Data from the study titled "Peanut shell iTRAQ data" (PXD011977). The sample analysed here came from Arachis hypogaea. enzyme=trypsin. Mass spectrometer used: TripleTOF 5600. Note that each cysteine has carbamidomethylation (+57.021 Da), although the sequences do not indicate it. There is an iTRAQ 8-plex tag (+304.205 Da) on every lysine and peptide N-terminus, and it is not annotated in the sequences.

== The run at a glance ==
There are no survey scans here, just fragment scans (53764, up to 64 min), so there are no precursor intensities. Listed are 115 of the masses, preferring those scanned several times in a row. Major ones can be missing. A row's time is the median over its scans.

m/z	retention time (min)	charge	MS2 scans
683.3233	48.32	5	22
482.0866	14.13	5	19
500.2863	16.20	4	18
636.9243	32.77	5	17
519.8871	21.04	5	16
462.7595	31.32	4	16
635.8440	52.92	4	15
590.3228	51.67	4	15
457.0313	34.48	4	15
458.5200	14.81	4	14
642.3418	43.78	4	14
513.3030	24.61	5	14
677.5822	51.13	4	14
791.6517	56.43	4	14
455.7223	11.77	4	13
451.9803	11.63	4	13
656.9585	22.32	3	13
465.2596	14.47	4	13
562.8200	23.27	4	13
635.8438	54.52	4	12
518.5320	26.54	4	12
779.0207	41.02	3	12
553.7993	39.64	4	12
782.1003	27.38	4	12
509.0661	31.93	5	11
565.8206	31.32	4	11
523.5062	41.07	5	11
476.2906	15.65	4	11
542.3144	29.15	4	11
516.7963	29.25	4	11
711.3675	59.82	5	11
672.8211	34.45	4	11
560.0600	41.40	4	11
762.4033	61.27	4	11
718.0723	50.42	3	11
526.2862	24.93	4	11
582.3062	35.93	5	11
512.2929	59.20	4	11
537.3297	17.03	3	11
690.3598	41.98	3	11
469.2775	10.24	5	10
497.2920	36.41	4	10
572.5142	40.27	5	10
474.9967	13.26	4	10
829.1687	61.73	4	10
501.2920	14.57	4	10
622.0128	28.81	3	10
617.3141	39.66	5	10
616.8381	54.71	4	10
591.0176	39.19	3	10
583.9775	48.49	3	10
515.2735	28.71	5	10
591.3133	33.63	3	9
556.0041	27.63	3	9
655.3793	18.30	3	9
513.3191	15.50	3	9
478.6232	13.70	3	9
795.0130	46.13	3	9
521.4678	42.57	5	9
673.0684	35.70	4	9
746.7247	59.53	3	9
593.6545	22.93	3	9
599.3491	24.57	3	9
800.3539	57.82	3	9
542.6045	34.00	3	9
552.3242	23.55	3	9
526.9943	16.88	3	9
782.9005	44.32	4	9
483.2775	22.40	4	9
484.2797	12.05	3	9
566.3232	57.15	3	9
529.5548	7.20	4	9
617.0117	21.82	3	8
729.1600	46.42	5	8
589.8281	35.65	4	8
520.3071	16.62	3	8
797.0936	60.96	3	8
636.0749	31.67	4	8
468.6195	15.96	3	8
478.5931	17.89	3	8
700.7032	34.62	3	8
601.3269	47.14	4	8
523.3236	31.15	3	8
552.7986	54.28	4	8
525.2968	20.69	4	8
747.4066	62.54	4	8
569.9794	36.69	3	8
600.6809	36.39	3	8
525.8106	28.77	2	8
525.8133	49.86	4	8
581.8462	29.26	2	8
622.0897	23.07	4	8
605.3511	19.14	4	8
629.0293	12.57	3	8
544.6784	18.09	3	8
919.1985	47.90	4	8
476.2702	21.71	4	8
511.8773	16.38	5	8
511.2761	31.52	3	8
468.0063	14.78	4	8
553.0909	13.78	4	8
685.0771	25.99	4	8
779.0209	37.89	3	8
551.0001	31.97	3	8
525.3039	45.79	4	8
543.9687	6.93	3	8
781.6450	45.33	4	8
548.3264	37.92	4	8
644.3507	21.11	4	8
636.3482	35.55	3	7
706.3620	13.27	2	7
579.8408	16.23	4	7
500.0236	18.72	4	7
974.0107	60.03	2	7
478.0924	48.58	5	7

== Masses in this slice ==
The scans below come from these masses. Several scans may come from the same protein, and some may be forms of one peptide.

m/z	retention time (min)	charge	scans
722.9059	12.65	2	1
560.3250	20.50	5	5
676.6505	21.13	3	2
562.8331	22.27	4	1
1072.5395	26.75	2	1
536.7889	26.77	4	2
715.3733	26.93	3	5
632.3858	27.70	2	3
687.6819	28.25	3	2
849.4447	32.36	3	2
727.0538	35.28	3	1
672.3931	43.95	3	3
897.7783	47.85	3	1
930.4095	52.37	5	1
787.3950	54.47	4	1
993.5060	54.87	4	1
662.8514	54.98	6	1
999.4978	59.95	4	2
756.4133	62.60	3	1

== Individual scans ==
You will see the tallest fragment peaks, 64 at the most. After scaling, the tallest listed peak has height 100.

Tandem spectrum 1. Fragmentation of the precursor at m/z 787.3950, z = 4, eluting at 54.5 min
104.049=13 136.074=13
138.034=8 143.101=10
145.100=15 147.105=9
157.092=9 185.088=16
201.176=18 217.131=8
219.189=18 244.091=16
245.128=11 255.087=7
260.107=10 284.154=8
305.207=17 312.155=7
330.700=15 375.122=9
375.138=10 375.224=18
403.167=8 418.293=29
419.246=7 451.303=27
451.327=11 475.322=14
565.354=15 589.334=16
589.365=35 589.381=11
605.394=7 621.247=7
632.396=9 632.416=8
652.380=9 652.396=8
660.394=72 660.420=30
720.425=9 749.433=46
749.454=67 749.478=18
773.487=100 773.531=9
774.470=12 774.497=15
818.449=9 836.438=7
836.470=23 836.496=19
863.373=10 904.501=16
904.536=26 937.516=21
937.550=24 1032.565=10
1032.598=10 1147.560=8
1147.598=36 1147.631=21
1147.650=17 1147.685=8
Assigned peaks:
mz,ion
451.327,y1
565.354,y2
652.396,y3
749.454,y4
375.224,y4^2
836.470,y5
937.516,y6
418.293,b1
475.322,b2
589.365,b3
660.394,b4
773.487,b5
904.536,b6
1032.565,b7
1147.598,b8
818.449,y5-H2O
1032.598,y7-H2O
632.396,a4
244.091,int QD
245.128,int LM
260.107,int MQ
104.049,immonium M
Top hit: LGNALMQDPSMSSMLESLTSPSNK (99%)
Source protein: Ankyrin repeat domain-containing protein 2B (DS421_19g635340, A0A6B9V2M1)

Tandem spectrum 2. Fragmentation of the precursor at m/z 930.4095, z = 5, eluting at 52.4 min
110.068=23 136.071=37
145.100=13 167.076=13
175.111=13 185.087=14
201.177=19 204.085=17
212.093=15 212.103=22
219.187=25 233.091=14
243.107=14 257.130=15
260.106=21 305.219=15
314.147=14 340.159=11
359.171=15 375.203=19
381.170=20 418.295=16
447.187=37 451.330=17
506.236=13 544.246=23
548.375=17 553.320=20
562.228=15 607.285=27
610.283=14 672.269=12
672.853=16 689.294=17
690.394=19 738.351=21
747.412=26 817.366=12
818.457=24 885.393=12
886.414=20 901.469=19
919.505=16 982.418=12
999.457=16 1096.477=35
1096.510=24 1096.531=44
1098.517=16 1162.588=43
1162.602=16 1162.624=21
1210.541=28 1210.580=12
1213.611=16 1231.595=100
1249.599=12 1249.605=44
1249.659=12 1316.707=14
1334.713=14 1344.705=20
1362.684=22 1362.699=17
Assigned peaks:
mz,ion
375.203,y3
506.236,y4
607.285,y5
885.393,y7
999.457,y8
1096.477,y9
1210.541,y10
553.320,b2
690.394,b3
747.412,b4
818.457,b5
919.505,b6
1162.588,b8
1249.605,b9
1362.699,b10
982.418,y8-NH3
901.469,b6-H2O
1231.595,b9-H2O
1344.705,b10-H2O
672.853,b10-H2O^2
1334.713,a10
212.103,int NP
260.106,int MQ
359.171,int PNF
447.187,int PSFD
689.294,int PSFDNQ
110.068,immonium H
Top hit: TFHGATQDSIPSFDNQQYYSTMQQVMQNPNFMTMAER (90%)
Source protein: Ankyrin repeat domain-containing protein 2B (DS421_19g635340, A0A6B9V2M1)

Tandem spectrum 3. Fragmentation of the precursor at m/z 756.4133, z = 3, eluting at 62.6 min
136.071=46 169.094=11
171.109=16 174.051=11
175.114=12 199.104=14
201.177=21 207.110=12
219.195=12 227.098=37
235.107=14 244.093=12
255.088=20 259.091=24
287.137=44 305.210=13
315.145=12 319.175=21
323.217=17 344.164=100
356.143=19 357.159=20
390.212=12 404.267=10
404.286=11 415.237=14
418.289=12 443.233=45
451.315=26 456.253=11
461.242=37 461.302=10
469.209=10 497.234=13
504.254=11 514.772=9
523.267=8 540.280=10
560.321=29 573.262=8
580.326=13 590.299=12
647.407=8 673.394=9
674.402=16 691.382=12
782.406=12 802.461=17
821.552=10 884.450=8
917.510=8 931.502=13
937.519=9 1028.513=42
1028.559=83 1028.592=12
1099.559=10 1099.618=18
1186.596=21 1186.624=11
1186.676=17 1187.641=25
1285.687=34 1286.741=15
Assigned peaks:
mz,ion
319.175,y3
390.212,y4
461.242,y5
560.321,y6
673.394,y7
931.502,y9
514.772,y10^2
1099.559,y11
1186.596,y12
1285.687,y13
461.302,b2
443.233,y5-H2O
691.382,y14-NH3^2
287.137,int AAGS
356.143,int PEE
305.210,whole tag
Top hit: GVFSSSIVSAPEELVAAGSR (98%)
Source protein: DUF3700 domain-containing protein (Ahy_A01g000831, A0A445ELF9)

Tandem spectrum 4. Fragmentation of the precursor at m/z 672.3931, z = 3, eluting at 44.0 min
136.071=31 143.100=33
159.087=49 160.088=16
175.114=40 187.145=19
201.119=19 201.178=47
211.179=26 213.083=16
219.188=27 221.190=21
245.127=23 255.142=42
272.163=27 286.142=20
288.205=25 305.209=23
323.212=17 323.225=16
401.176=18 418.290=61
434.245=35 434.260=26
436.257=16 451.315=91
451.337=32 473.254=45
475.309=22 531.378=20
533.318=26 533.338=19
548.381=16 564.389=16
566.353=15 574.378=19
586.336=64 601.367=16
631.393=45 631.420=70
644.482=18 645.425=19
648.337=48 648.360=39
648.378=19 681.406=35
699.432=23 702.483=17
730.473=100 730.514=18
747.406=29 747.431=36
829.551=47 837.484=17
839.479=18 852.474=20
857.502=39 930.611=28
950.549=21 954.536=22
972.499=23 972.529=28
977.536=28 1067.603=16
Assigned peaks:
mz,ion
473.254,y4
586.336,y5
972.499,y9
418.290,b1
475.309,b2
574.378,b3
631.420,b4
730.473,b5
829.551,b6
930.611,b7
255.142,y2-NH3
681.406,y6-H2O
839.479,y8-H2O
1067.603,y10-H2O
702.483,a5
272.163,int GTI
286.142,int LDG
Top hit: IGVGVVTLDGTILSNPR (99%)
Source protein: N(6)-L-threonylcarbamoyladenine synthase (Ahy_A03g014793, A0A445DYR2)

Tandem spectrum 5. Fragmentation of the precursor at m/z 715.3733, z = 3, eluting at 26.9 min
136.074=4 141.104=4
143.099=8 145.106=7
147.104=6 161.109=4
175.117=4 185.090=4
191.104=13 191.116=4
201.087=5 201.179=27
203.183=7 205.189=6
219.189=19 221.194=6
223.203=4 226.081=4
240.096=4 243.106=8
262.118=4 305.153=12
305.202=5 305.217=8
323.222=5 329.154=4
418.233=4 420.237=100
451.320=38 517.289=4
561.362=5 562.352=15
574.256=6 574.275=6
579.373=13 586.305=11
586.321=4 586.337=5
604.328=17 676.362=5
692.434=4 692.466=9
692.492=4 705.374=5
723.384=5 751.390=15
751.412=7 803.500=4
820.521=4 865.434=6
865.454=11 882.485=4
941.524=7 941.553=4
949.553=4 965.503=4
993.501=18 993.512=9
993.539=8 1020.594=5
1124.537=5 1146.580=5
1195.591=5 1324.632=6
Assigned peaks:
mz,ion
451.320,y1
579.373,y2
692.466,y3
820.521,y4
949.553,y5
1020.594,y6
420.237,b1
517.289,b2
604.328,b3
751.390,b4
865.434,b5
993.501,b6
1124.537,b7
1195.591,b8
1324.632,b9
562.352,y2-NH3
803.500,y4-NH3
586.321,b3-H2O
965.503,a6
201.087,int AE
262.118,int FN
Top hit: DPSFNQMAEQLQK (99%)
Source protein: Ankyrin repeat domain-containing protein 2B (DS421_19g635340, A0A6B9V2M1)

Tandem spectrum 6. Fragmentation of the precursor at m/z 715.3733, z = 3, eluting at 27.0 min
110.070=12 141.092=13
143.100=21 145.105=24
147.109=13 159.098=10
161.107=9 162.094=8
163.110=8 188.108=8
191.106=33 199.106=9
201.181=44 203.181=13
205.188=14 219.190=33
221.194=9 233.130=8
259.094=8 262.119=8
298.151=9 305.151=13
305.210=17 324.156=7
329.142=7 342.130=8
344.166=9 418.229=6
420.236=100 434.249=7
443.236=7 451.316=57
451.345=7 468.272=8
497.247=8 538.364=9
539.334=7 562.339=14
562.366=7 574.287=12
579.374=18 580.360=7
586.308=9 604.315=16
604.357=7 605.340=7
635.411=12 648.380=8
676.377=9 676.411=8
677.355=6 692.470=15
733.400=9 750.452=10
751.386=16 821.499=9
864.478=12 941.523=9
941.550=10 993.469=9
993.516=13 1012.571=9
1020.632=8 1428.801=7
The same precursor as scan 5 and at about the same time. The peaks in common include that scan's b1, b3, b4, y1 and y2.
Assigned peaks:
mz,ion
451.316,y1
579.374,y2
420.236,b1
604.315,b3
751.386,b4
562.339,y2-NH3
586.308,b3-H2O
329.142,int AEQ
305.210,whole tag
Top hit: DPSFNQMAEQLQK (99%)
Source protein: Ankyrin repeat domain-containing protein 2B (DS421_19g635340, A0A6B9V2M1)

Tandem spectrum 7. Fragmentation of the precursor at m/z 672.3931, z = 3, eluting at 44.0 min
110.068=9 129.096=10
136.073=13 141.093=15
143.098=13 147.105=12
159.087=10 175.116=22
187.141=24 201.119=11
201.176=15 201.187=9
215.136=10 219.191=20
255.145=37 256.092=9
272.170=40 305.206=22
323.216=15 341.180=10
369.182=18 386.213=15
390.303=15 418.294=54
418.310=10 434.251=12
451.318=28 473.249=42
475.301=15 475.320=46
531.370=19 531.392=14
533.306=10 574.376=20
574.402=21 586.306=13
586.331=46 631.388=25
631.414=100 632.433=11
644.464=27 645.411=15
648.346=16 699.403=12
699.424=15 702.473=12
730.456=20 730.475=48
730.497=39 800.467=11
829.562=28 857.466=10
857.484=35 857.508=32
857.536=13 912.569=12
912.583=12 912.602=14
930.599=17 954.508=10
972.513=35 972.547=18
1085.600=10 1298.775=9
Same precursor as scan 4 and at about the same time. Shared peaks include that scan's b2, b3, b4, b5, b7, y4, y5 and y9.
Assigned peaks:
mz,ion
175.116,y1
272.170,y2
386.213,y3
473.249,y4
586.331,y5
699.424,y6
800.467,y7
857.484,y8
972.513,y9
1085.600,y10
533.306,y16^3
418.294,b1
475.320,b2
574.376,b3
631.414,b4
730.475,b5
930.599,b7
255.145,y2-NH3
369.182,y3-NH3
954.508,y9-H2O
912.583,b7-H2O
1298.775,b11-H2O
390.303,a1
Top hit: IGVGVVTLDGTILSNPR (99%)
Source protein: N(6)-L-threonylcarbamoyladenine synthase (Ahy_A03g014793, A0A445DYR2)

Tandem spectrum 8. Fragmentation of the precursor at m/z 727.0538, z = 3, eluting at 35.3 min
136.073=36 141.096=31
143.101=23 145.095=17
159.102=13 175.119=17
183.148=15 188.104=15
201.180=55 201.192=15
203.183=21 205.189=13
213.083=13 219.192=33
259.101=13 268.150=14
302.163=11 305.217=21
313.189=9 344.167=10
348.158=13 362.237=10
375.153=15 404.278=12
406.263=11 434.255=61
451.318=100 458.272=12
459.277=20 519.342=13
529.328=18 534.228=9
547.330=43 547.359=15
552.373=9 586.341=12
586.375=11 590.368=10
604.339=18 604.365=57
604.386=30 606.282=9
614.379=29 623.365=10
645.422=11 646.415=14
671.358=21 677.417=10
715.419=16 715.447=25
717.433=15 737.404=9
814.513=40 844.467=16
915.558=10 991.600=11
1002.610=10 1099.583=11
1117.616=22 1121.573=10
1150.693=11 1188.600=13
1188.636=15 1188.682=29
Assigned peaks:
mz,ion
451.318,y1
614.379,y2
715.419,y3
844.467,y4
434.255,b1
547.330,b2
604.365,b3
814.513,b5
915.558,b6
1117.616,b8
1188.636,b9
529.328,b2-H2O
586.341,b3-H2O
1099.583,b8-H2O
406.263,a1
519.342,a2
348.158,int AFE
375.153,int TSDA
Top hit: ELGPLTSDAFETYK (99%)
Source protein: SMC hinge domain-containing protein (Ahy_A07g031603, A0A445C4G7)

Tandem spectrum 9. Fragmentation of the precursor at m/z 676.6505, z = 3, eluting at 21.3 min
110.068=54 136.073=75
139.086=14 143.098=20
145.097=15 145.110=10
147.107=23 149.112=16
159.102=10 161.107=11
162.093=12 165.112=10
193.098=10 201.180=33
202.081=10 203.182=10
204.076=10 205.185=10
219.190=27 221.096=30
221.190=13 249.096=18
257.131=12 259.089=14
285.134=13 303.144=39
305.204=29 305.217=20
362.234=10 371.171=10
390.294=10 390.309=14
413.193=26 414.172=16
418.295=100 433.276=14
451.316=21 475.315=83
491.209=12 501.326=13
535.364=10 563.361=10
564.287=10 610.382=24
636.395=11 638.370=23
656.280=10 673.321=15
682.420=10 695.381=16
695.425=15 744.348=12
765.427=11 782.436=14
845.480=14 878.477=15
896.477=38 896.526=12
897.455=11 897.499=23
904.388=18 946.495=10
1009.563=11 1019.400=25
Assigned peaks:
mz,ion
303.144,y2
744.348,y6
904.388,y7
1019.400,y8
418.295,b1
475.315,b2
638.370,b3
782.436,b5
896.477,b6
1009.563,b7
285.134,y2-H2O
413.193,y3-H2O
414.172,y3-NH3
656.280,y5-NH3
878.477,b6-H2O
390.294,a1
610.382,a3
202.081,int SN
136.073,immonium Y
Top hit: IGYGSNLDCANQQHF (99%)
Source protein: Chitinase (Class II) (chi2;2, Q42515)

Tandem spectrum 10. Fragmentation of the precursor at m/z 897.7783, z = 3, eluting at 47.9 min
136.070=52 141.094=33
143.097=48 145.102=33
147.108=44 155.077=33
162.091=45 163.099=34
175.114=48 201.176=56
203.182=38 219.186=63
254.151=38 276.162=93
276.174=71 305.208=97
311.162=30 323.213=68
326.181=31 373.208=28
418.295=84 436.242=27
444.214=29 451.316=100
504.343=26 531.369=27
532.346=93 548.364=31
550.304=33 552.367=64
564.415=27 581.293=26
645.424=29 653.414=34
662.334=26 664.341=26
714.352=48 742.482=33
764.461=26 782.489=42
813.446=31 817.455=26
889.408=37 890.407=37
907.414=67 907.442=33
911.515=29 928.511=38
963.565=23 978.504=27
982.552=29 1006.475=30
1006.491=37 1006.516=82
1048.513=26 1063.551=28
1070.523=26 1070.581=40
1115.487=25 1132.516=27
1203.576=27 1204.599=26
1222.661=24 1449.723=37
Assigned peaks:
mz,ion
451.316,y1
552.367,y2
653.414,y3
911.515,y5
982.552,y6
550.304,b2
664.341,b3
907.414,b5
1006.491,b6
1449.723,b11
889.408,b5-H2O
890.407,b5-NH3
1132.516,b8-H2O
1203.576,b9-H2O
978.504,a6
Top hit: MNNQDVGSAIDFLAEETTK (99%)
Source protein: NEDD8 ultimate buster (Ahy_A03g012916, A0A445DUG2)

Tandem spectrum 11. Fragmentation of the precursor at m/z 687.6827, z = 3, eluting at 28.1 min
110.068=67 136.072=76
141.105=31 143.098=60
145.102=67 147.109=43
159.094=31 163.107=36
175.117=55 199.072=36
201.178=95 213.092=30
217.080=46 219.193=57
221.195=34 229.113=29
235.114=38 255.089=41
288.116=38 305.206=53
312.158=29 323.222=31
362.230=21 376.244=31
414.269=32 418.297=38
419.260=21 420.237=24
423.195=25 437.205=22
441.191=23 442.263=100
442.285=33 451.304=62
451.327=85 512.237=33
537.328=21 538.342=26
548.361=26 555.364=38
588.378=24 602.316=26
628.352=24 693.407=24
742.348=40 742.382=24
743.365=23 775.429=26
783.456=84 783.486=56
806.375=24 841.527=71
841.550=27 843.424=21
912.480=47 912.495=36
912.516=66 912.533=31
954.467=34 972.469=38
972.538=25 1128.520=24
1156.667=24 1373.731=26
Assigned peaks:
mz,ion
175.117,y1
806.375,y8
555.364,b2
783.456,b4
912.516,b5
628.352,b8^2
843.424,y9-CH4SO
972.469,y10-CH4SO
414.269,a1
110.068,immonium H
Top hit: HILDEIETGGPAAM[Oxidation]MR (45%); else HILDEIETGGPAAMM[Oxidation]R (40%)
Same sequence; the site is what is uncertain.
Source protein: Ankyrin repeat domain-containing protein 2B (DS421_19g635340, A0A6B9V2M1)

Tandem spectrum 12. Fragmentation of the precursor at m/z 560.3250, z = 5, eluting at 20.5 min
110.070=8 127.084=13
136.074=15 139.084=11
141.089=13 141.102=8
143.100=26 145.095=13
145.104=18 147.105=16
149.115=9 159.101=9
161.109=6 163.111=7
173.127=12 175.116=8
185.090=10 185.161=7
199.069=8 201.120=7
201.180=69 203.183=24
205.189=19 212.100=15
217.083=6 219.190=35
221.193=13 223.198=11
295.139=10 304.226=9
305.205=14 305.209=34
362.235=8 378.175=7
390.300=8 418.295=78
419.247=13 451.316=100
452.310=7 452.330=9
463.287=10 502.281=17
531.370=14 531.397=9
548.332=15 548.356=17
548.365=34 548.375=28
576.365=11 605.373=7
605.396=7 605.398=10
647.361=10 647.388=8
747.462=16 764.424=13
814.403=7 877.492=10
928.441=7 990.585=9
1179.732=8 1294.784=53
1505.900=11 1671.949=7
Assigned peaks:
mz,ion
451.316,y1
548.375,y2
605.396,y3
418.295,b1
531.370,b2
747.462,b4
1179.732,b5
1294.784,b6
1505.900,b8
390.300,a1
Top hit: LLTDKDPNTTVIGSEGPK (99%)
Source protein: Allene oxide synthase (Ahy_B03g068169, A0A445A908)

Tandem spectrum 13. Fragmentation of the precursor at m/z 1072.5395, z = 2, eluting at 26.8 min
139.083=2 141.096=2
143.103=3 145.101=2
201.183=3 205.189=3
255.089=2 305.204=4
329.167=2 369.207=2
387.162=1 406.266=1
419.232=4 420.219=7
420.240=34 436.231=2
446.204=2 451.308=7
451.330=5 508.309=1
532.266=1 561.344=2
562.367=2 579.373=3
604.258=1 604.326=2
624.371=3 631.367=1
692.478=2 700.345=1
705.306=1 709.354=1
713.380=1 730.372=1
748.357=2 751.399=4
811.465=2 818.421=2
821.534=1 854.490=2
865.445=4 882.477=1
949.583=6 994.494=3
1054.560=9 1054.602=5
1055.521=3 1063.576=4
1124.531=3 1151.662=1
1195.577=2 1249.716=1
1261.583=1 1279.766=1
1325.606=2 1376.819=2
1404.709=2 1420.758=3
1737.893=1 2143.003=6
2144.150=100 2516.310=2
Same neutral mass as scan 5, at another charge and at about the same time. Shared peaks include scan 5's b1, b3, b4, b5, b7, b8 and y2.
Assigned peaks:
mz,ion
579.373,y2
1151.662,y7
420.240,b1
604.326,b3
751.399,b4
865.445,b5
1124.531,b7
1195.577,b8
1063.576,precursor-H2O^2
446.204,int PSFN
705.306,int PSFNQM
Top hit: DPSFNQMAEQLQK (99%)
Source protein: Ankyrin repeat domain-containing protein 2B (DS421_19g635340, A0A6B9V2M1)

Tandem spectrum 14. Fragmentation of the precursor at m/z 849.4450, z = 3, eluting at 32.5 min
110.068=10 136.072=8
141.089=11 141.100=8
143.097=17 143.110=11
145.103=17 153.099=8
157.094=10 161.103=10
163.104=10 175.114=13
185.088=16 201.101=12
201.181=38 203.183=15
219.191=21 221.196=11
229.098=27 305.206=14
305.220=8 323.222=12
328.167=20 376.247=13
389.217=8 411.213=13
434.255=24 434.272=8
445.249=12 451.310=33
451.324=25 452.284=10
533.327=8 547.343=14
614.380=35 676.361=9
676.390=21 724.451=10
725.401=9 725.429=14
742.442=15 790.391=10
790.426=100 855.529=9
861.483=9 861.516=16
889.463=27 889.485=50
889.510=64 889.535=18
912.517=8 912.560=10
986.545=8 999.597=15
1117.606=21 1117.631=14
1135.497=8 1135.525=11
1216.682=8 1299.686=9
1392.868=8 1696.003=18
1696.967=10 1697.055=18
Assigned peaks:
mz,ion
451.324,y1
614.380,y2
742.442,y3
855.529,y4
912.560,y5
999.597,y6
434.255,b1
547.343,b2
676.390,b3
790.426,b4
889.485,b5
986.545,b6
1117.606,b7
1216.682,b8
725.401,y3-NH3
1299.686,b9-H2O
Top hit: ELENVPMVTTESGLQYK (99%)
Source protein: peptidylprolyl isomerase (Ahy_A03g016619, A0A445E417)

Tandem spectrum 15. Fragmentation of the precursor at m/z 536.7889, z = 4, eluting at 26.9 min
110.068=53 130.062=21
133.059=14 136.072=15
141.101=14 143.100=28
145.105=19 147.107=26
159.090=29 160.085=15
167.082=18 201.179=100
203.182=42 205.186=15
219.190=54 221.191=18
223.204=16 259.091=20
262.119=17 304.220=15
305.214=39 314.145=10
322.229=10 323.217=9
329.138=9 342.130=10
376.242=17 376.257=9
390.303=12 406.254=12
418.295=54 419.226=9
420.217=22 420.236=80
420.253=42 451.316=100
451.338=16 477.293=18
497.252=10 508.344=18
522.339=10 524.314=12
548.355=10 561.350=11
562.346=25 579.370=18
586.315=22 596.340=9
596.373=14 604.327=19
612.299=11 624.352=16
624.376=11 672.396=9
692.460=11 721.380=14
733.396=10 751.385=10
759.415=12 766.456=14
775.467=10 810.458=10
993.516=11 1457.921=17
Same neutral mass as scan 5, at another charge and at about the same time. Shared peaks include scan 5's b1, b3, b4, y1, y2 and y3.
Assigned peaks:
mz,ion
451.316,y1
579.370,y2
692.460,y3
420.236,b1
604.327,b3
751.385,b4
562.346,y2-NH3
586.315,b3-H2O
733.396,b4-H2O
Top hit: DPSFNQMAEQLQK (99%)
Source protein: Ankyrin repeat domain-containing protein 2B (DS421_19g635340, A0A6B9V2M1)

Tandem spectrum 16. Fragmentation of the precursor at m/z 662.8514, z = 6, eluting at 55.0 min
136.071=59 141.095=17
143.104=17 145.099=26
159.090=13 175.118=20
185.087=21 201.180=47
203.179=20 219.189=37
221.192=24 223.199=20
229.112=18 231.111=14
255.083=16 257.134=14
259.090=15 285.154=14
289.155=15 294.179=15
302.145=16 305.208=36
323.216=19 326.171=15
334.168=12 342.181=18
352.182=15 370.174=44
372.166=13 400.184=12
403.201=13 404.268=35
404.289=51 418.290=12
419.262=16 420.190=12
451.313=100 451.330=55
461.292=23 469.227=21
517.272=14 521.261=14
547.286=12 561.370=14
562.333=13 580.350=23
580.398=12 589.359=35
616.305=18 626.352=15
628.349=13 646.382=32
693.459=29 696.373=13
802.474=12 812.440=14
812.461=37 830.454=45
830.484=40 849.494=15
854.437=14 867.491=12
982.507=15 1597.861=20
Assigned peaks:
mz,ion
451.313,y1
580.350,y2
693.459,y3
1597.861,y12
404.289,b1
589.359,b3
646.382,b4
830.454,b6
849.494,y5-H2O
812.461,b6-H2O
561.370,a3
802.474,a6
285.154,int GQV
294.179,int PPV
420.190,int AANY
616.305,int PSGQVF
Top hit: VGQGPSPPVGFQVAANYVAMVPSGQVFDSSLEK at M+1 (65%); else VGQGPSPPVGFQVAAN[Deamidated]YVAMVPSGQVFDSSLEK (15%)
A deamidated peptide is hard to tell from a heavier isotope of the unmodified one.
Source protein: peptidylprolyl isomerase (Ahy_A03g016619, A0A445E417), if the peptide is right

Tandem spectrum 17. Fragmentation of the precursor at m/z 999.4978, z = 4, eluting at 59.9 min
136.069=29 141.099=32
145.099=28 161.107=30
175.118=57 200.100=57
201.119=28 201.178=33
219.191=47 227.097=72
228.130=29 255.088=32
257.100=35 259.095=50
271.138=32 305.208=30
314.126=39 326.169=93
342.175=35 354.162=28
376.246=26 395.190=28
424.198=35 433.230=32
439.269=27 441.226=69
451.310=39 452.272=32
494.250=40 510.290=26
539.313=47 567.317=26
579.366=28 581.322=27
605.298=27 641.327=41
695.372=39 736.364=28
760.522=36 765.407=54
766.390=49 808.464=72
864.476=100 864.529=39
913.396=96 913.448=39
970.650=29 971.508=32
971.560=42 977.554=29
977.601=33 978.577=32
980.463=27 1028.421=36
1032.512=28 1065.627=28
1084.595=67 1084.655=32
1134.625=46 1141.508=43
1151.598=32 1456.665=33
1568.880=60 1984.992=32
Assigned peaks:
mz,ion
175.118,y1
441.226,y3
913.396,y7
1028.421,y8
1141.508,y9
1456.665,y12
539.313,b2
765.407,b4
864.476,b5
977.554,b6
424.198,y3-NH3
326.169,int PEV
342.175,int AAQA
395.190,int PAPE
Top hit: FSPEVISSVQVAAQALPAPEVISDILN[Deamidated]GNWDHER at M+1 (60%); else FSPEVISSVQ[Deamidated]VAAQALPAPEVISDILN[Deamidated]GNWDHER (15%); else FSPEVISSVQVAAQ[Deamidated]ALPAPEVISDILN[Deamidated]GNWDHER (15%)
Source protein: phosphomevalonate kinase (Ahy_A08g038041, A0A445BSF8)

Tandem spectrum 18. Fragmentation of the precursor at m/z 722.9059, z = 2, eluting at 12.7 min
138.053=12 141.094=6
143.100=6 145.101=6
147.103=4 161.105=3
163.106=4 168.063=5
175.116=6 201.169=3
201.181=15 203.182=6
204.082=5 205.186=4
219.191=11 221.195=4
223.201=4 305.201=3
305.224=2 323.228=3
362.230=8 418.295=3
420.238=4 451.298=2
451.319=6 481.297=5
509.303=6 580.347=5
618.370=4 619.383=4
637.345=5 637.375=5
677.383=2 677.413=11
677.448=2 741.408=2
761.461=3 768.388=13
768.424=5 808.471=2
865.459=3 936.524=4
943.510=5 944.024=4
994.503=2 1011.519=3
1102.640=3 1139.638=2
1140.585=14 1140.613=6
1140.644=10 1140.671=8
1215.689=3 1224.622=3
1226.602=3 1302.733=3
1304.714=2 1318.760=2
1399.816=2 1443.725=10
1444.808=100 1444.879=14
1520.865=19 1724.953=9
Assigned peaks:
mz,ion
451.319,y1
677.413,y3
936.524,y6
362.230,b1
509.303,b2
580.347,b3
768.388,b5
865.459,b6
994.503,b7
1444.808,precursor
Top hit: GFAGMPEK (90%)
Source protein: 65-kDa microtubule-associated protein (Ahy_A01g004680, A0A445EWU8)

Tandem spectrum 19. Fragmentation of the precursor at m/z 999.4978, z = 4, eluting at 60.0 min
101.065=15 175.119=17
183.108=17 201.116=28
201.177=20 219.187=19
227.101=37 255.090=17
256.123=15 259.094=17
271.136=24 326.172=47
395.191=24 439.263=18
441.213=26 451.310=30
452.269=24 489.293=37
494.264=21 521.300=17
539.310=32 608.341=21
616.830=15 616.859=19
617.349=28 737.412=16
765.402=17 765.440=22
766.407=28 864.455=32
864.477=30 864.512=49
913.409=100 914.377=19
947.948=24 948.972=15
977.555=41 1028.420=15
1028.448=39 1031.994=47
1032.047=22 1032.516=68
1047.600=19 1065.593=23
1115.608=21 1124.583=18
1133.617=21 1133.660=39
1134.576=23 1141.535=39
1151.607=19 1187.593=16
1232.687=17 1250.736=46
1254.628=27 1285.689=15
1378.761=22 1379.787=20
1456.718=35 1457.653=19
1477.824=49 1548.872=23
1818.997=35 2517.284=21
Assigned peaks:
mz,ion
175.119,y1
441.213,y3
913.409,y7
1028.420,y8
947.948,y16^2
1031.994,y18^2
2517.284,y23
539.310,b2
765.402,b4
864.477,b5
977.555,b6
1151.607,b8
1378.761,b10
1477.824,b11
1548.872,b12
1818.997,b15
1456.718,y27-H2O^2
521.300,b2-H2O
1133.617,b8-H2O
1232.687,b9-H2O
737.412,a4
326.172,int PEV
395.191,int PAPE
494.264,int PAPEV
766.407,b4 M+1
Top hit: FSPEVISSVQVAAQALPAPEVISDILN[Deamidated]GNWDHER at M+1 (60%); else FSPEVISSVQVAAQ[Deamidated]ALPAPEVISDILNGN[Deamidated]WDHER (25%)
Source protein: phosphomevalonate kinase (Ahy_A08g038041, A0A445BSF8)

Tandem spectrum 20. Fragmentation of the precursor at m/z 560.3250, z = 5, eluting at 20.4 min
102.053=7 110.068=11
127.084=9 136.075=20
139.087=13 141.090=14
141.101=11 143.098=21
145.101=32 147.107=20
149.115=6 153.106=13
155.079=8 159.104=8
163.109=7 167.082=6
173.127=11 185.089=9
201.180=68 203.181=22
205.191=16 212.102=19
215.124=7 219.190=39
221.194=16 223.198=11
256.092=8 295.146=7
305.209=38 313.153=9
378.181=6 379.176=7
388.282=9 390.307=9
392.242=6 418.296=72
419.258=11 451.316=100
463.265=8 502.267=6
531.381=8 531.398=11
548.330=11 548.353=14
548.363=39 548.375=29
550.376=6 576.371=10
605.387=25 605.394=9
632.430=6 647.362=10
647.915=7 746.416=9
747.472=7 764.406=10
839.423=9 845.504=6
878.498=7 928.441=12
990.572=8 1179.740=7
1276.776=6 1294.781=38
The same precursor as scan 12 and at about the same time. Recurring here: scan 12's b1, b2, b5, b6, y1, y2 and y3.
Assigned peaks:
mz,ion
451.316,y1
548.375,y2
605.394,y3
878.498,y6
418.296,b1
531.381,b2
632.430,b3
1179.740,b5
1294.781,b6
1276.776,b6-H2O
390.307,a1
313.153,int PNT
764.406,int TDKD
Top hit: LLTDKDPNTTVIGSEGPK (99%)
Source protein: Allene oxide synthase (Ahy_B03g068169, A0A445A908)

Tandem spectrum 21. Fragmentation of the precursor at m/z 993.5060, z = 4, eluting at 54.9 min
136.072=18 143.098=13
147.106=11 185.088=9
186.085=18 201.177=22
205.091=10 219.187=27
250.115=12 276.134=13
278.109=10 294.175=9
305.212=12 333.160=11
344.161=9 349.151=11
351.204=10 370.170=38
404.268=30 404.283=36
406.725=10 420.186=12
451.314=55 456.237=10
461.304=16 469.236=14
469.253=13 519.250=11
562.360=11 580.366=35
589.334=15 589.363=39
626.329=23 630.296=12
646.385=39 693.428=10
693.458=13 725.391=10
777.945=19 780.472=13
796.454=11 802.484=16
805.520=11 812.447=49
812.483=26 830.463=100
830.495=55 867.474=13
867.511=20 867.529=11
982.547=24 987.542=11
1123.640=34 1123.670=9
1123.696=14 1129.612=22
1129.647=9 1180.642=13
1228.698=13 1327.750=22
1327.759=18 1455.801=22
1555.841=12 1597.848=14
Assigned peaks:
mz,ion
451.314,y1
580.366,y2
693.458,y3
780.472,y4
867.511,y5
982.547,y6
1129.612,y7
1597.848,y12
404.283,b1
461.304,b2
589.363,b3
646.385,b4
830.463,b6
1123.640,b9
1180.642,b10
1327.750,b11
1455.801,b12
562.360,y2-H2O
812.447,b6-H2O
276.134,int FQ
333.160,int GFQ
349.151,int ANY
351.204,int PPVG
370.170,int QGPS
420.186,int AANY
626.329,int PPVGFQ
305.212,whole tag
Top hit: VGQGPSPPVGFQVAANYVAMVPSGQVFDSSLEK (99%)
Source protein: peptidylprolyl isomerase (Ahy_A03g016619, A0A445E417)

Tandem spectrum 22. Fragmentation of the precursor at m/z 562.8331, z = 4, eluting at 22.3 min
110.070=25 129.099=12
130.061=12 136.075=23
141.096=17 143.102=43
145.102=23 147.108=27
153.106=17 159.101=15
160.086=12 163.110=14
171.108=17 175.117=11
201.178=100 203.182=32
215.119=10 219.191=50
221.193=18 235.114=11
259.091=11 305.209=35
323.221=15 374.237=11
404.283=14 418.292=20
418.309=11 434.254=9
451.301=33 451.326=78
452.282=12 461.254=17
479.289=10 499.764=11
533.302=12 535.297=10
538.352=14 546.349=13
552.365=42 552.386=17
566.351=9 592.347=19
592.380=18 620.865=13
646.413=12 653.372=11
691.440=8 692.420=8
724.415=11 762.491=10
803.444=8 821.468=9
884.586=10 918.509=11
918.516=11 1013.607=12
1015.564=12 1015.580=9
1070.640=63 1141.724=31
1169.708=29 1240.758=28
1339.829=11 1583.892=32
Assigned peaks:
mz,ion
451.326,y1
552.365,y2
452.282,b1
884.586,b2
1013.607,b3
1070.640,b4
1169.708,b5
1240.758,b6
1339.829,b7
1583.892,b9
1141.724,a5
Top hit: FKEGVAVEDLTK (99%)
Source protein: Stress-response A/B barrel domain-containing protein (Ahy_A08g039458, A0A444Y7G3)
Likely interfering peptide: SSLVAEAVATPPPADSK [z=4] - y2 538.352, y4 724.415, y5 821.468, y6 918.516, y7 1015.580

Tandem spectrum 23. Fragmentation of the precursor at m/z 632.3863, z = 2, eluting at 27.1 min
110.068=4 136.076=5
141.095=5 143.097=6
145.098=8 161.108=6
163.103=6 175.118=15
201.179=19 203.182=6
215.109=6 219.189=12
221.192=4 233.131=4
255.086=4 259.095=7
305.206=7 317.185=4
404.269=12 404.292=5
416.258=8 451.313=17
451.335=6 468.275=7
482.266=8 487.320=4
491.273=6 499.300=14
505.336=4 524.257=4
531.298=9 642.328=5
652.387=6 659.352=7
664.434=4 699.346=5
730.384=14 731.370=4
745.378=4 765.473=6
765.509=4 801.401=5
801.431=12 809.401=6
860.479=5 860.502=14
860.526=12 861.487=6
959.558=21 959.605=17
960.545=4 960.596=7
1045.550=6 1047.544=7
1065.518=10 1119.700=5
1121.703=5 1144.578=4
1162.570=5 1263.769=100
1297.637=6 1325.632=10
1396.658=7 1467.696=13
Assigned peaks:
mz,ion
175.118,y1
499.300,y4
860.502,y7
505.336,b2
652.387,b3
765.473,b4
482.266,y4-NH3
487.320,b2-H2O
1263.769,precursor
Top hit: VTFIPLNR (90%)
Source protein: SMC hinge domain-containing protein (Ahy_A07g031603, A0A445C4G7)

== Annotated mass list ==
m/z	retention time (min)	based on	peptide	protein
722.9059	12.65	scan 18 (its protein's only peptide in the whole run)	GFAGMPEK	65-kDa microtubule-associated protein (A0A445EWU8) (rests on one peptide)
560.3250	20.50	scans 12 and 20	LLTDKDPNTTVIGSEGPK	Allene oxide synthase (A0A445A908)
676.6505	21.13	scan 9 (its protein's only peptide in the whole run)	IGYGSNLDCANQQHF	chi2;2 (rests on one peptide)
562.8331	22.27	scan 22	FKEGVAVEDLTK	Stress-response A/B barrel domain-containing protein (A0A444Y7G3)
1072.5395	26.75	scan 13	DPSFNQMAEQLQK	Ankyrin repeat domain-containing protein 2B (A0A6B9V2M1)
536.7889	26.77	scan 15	DPSFNQMAEQLQK	Ankyrin repeat domain-containing protein 2B (A0A6B9V2M1)
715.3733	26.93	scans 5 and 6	DPSFNQMAEQLQK	Ankyrin repeat domain-containing protein 2B (A0A6B9V2M1)
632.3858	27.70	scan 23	VTFIPLNR	SMC hinge domain-containing protein (A0A445C4G7)
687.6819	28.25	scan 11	HILDEIETGGPAAM[Oxidation]MR (site uncertain)	Ankyrin repeat domain-containing protein 2B (A0A6B9V2M1)
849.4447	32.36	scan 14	ELENVPMVTTESGLQYK	peptidylprolyl isomerase (A0A445E417)
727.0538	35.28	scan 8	ELGPLTSDAFETYK	SMC hinge domain-containing protein (A0A445C4G7)
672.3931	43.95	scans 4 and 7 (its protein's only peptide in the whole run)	IGVGVVTLDGTILSNPR	N(6)-L-threonylcarbamoyladenine synthase (A0A445DYR2) (rests on one peptide)
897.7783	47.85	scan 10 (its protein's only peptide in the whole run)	MNNQDVGSAIDFLAEETTK	NEDD8 ultimate buster (A0A445DUG2) (rests on one peptide)
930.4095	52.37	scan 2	TFHGATQDSIPSFDNQQYYSTMQQVMQNPNFMTMAER	Ankyrin repeat domain-containing protein 2B (A0A6B9V2M1)
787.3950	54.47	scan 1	LGNALMQDPSMSSMLESLTSPSNK	Ankyrin repeat domain-containing protein 2B (A0A6B9V2M1)
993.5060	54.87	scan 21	VGQGPSPPVGFQVAANYVAMVPSGQVFDSSLEK	peptidylprolyl isomerase (A0A445E417)
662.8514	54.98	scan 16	VGQGPSPPVGFQVAANYVAMVPSGQVFDSSLEK at M+1 (uncertain)	peptidylprolyl isomerase (A0A445E417), if the peptide is right
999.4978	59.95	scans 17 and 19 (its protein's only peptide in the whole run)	FSPEVISSVQVAAQALPAPEVISDILN[Deamidated]GNWDHER at M+1 (modification uncertain)	phosphomevalonate kinase (A0A445BSF8) (rests on one peptide)
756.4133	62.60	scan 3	GVFSSSIVSAPEELVAAGSR	DUF3700 domain-containing protein (A0A445ELF9)

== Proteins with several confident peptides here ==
- Scans 1, 2, 5, 6, 11, 13 and 15: 4 peptides of Ankyrin repeat domain-containing protein 2B (DS421_19g635340, A0A6B9V2M1). These scans cover residues 110-183 and 201-216 of its 380 residues.
- Scans 8 and 23: 2 peptides of SMC hinge domain-containing protein (Ahy_A07g031603, A0A445C4G7). These scans cover residues 560-567 and 863-876 of its 2179 residues.
- Scans 14 and 21: 2 peptides of peptidylprolyl isomerase (Ahy_A03g016619, A0A445E417). These scans cover residues 119-135 and 139-171 of its 247 residues. Scan 16 may belong here too.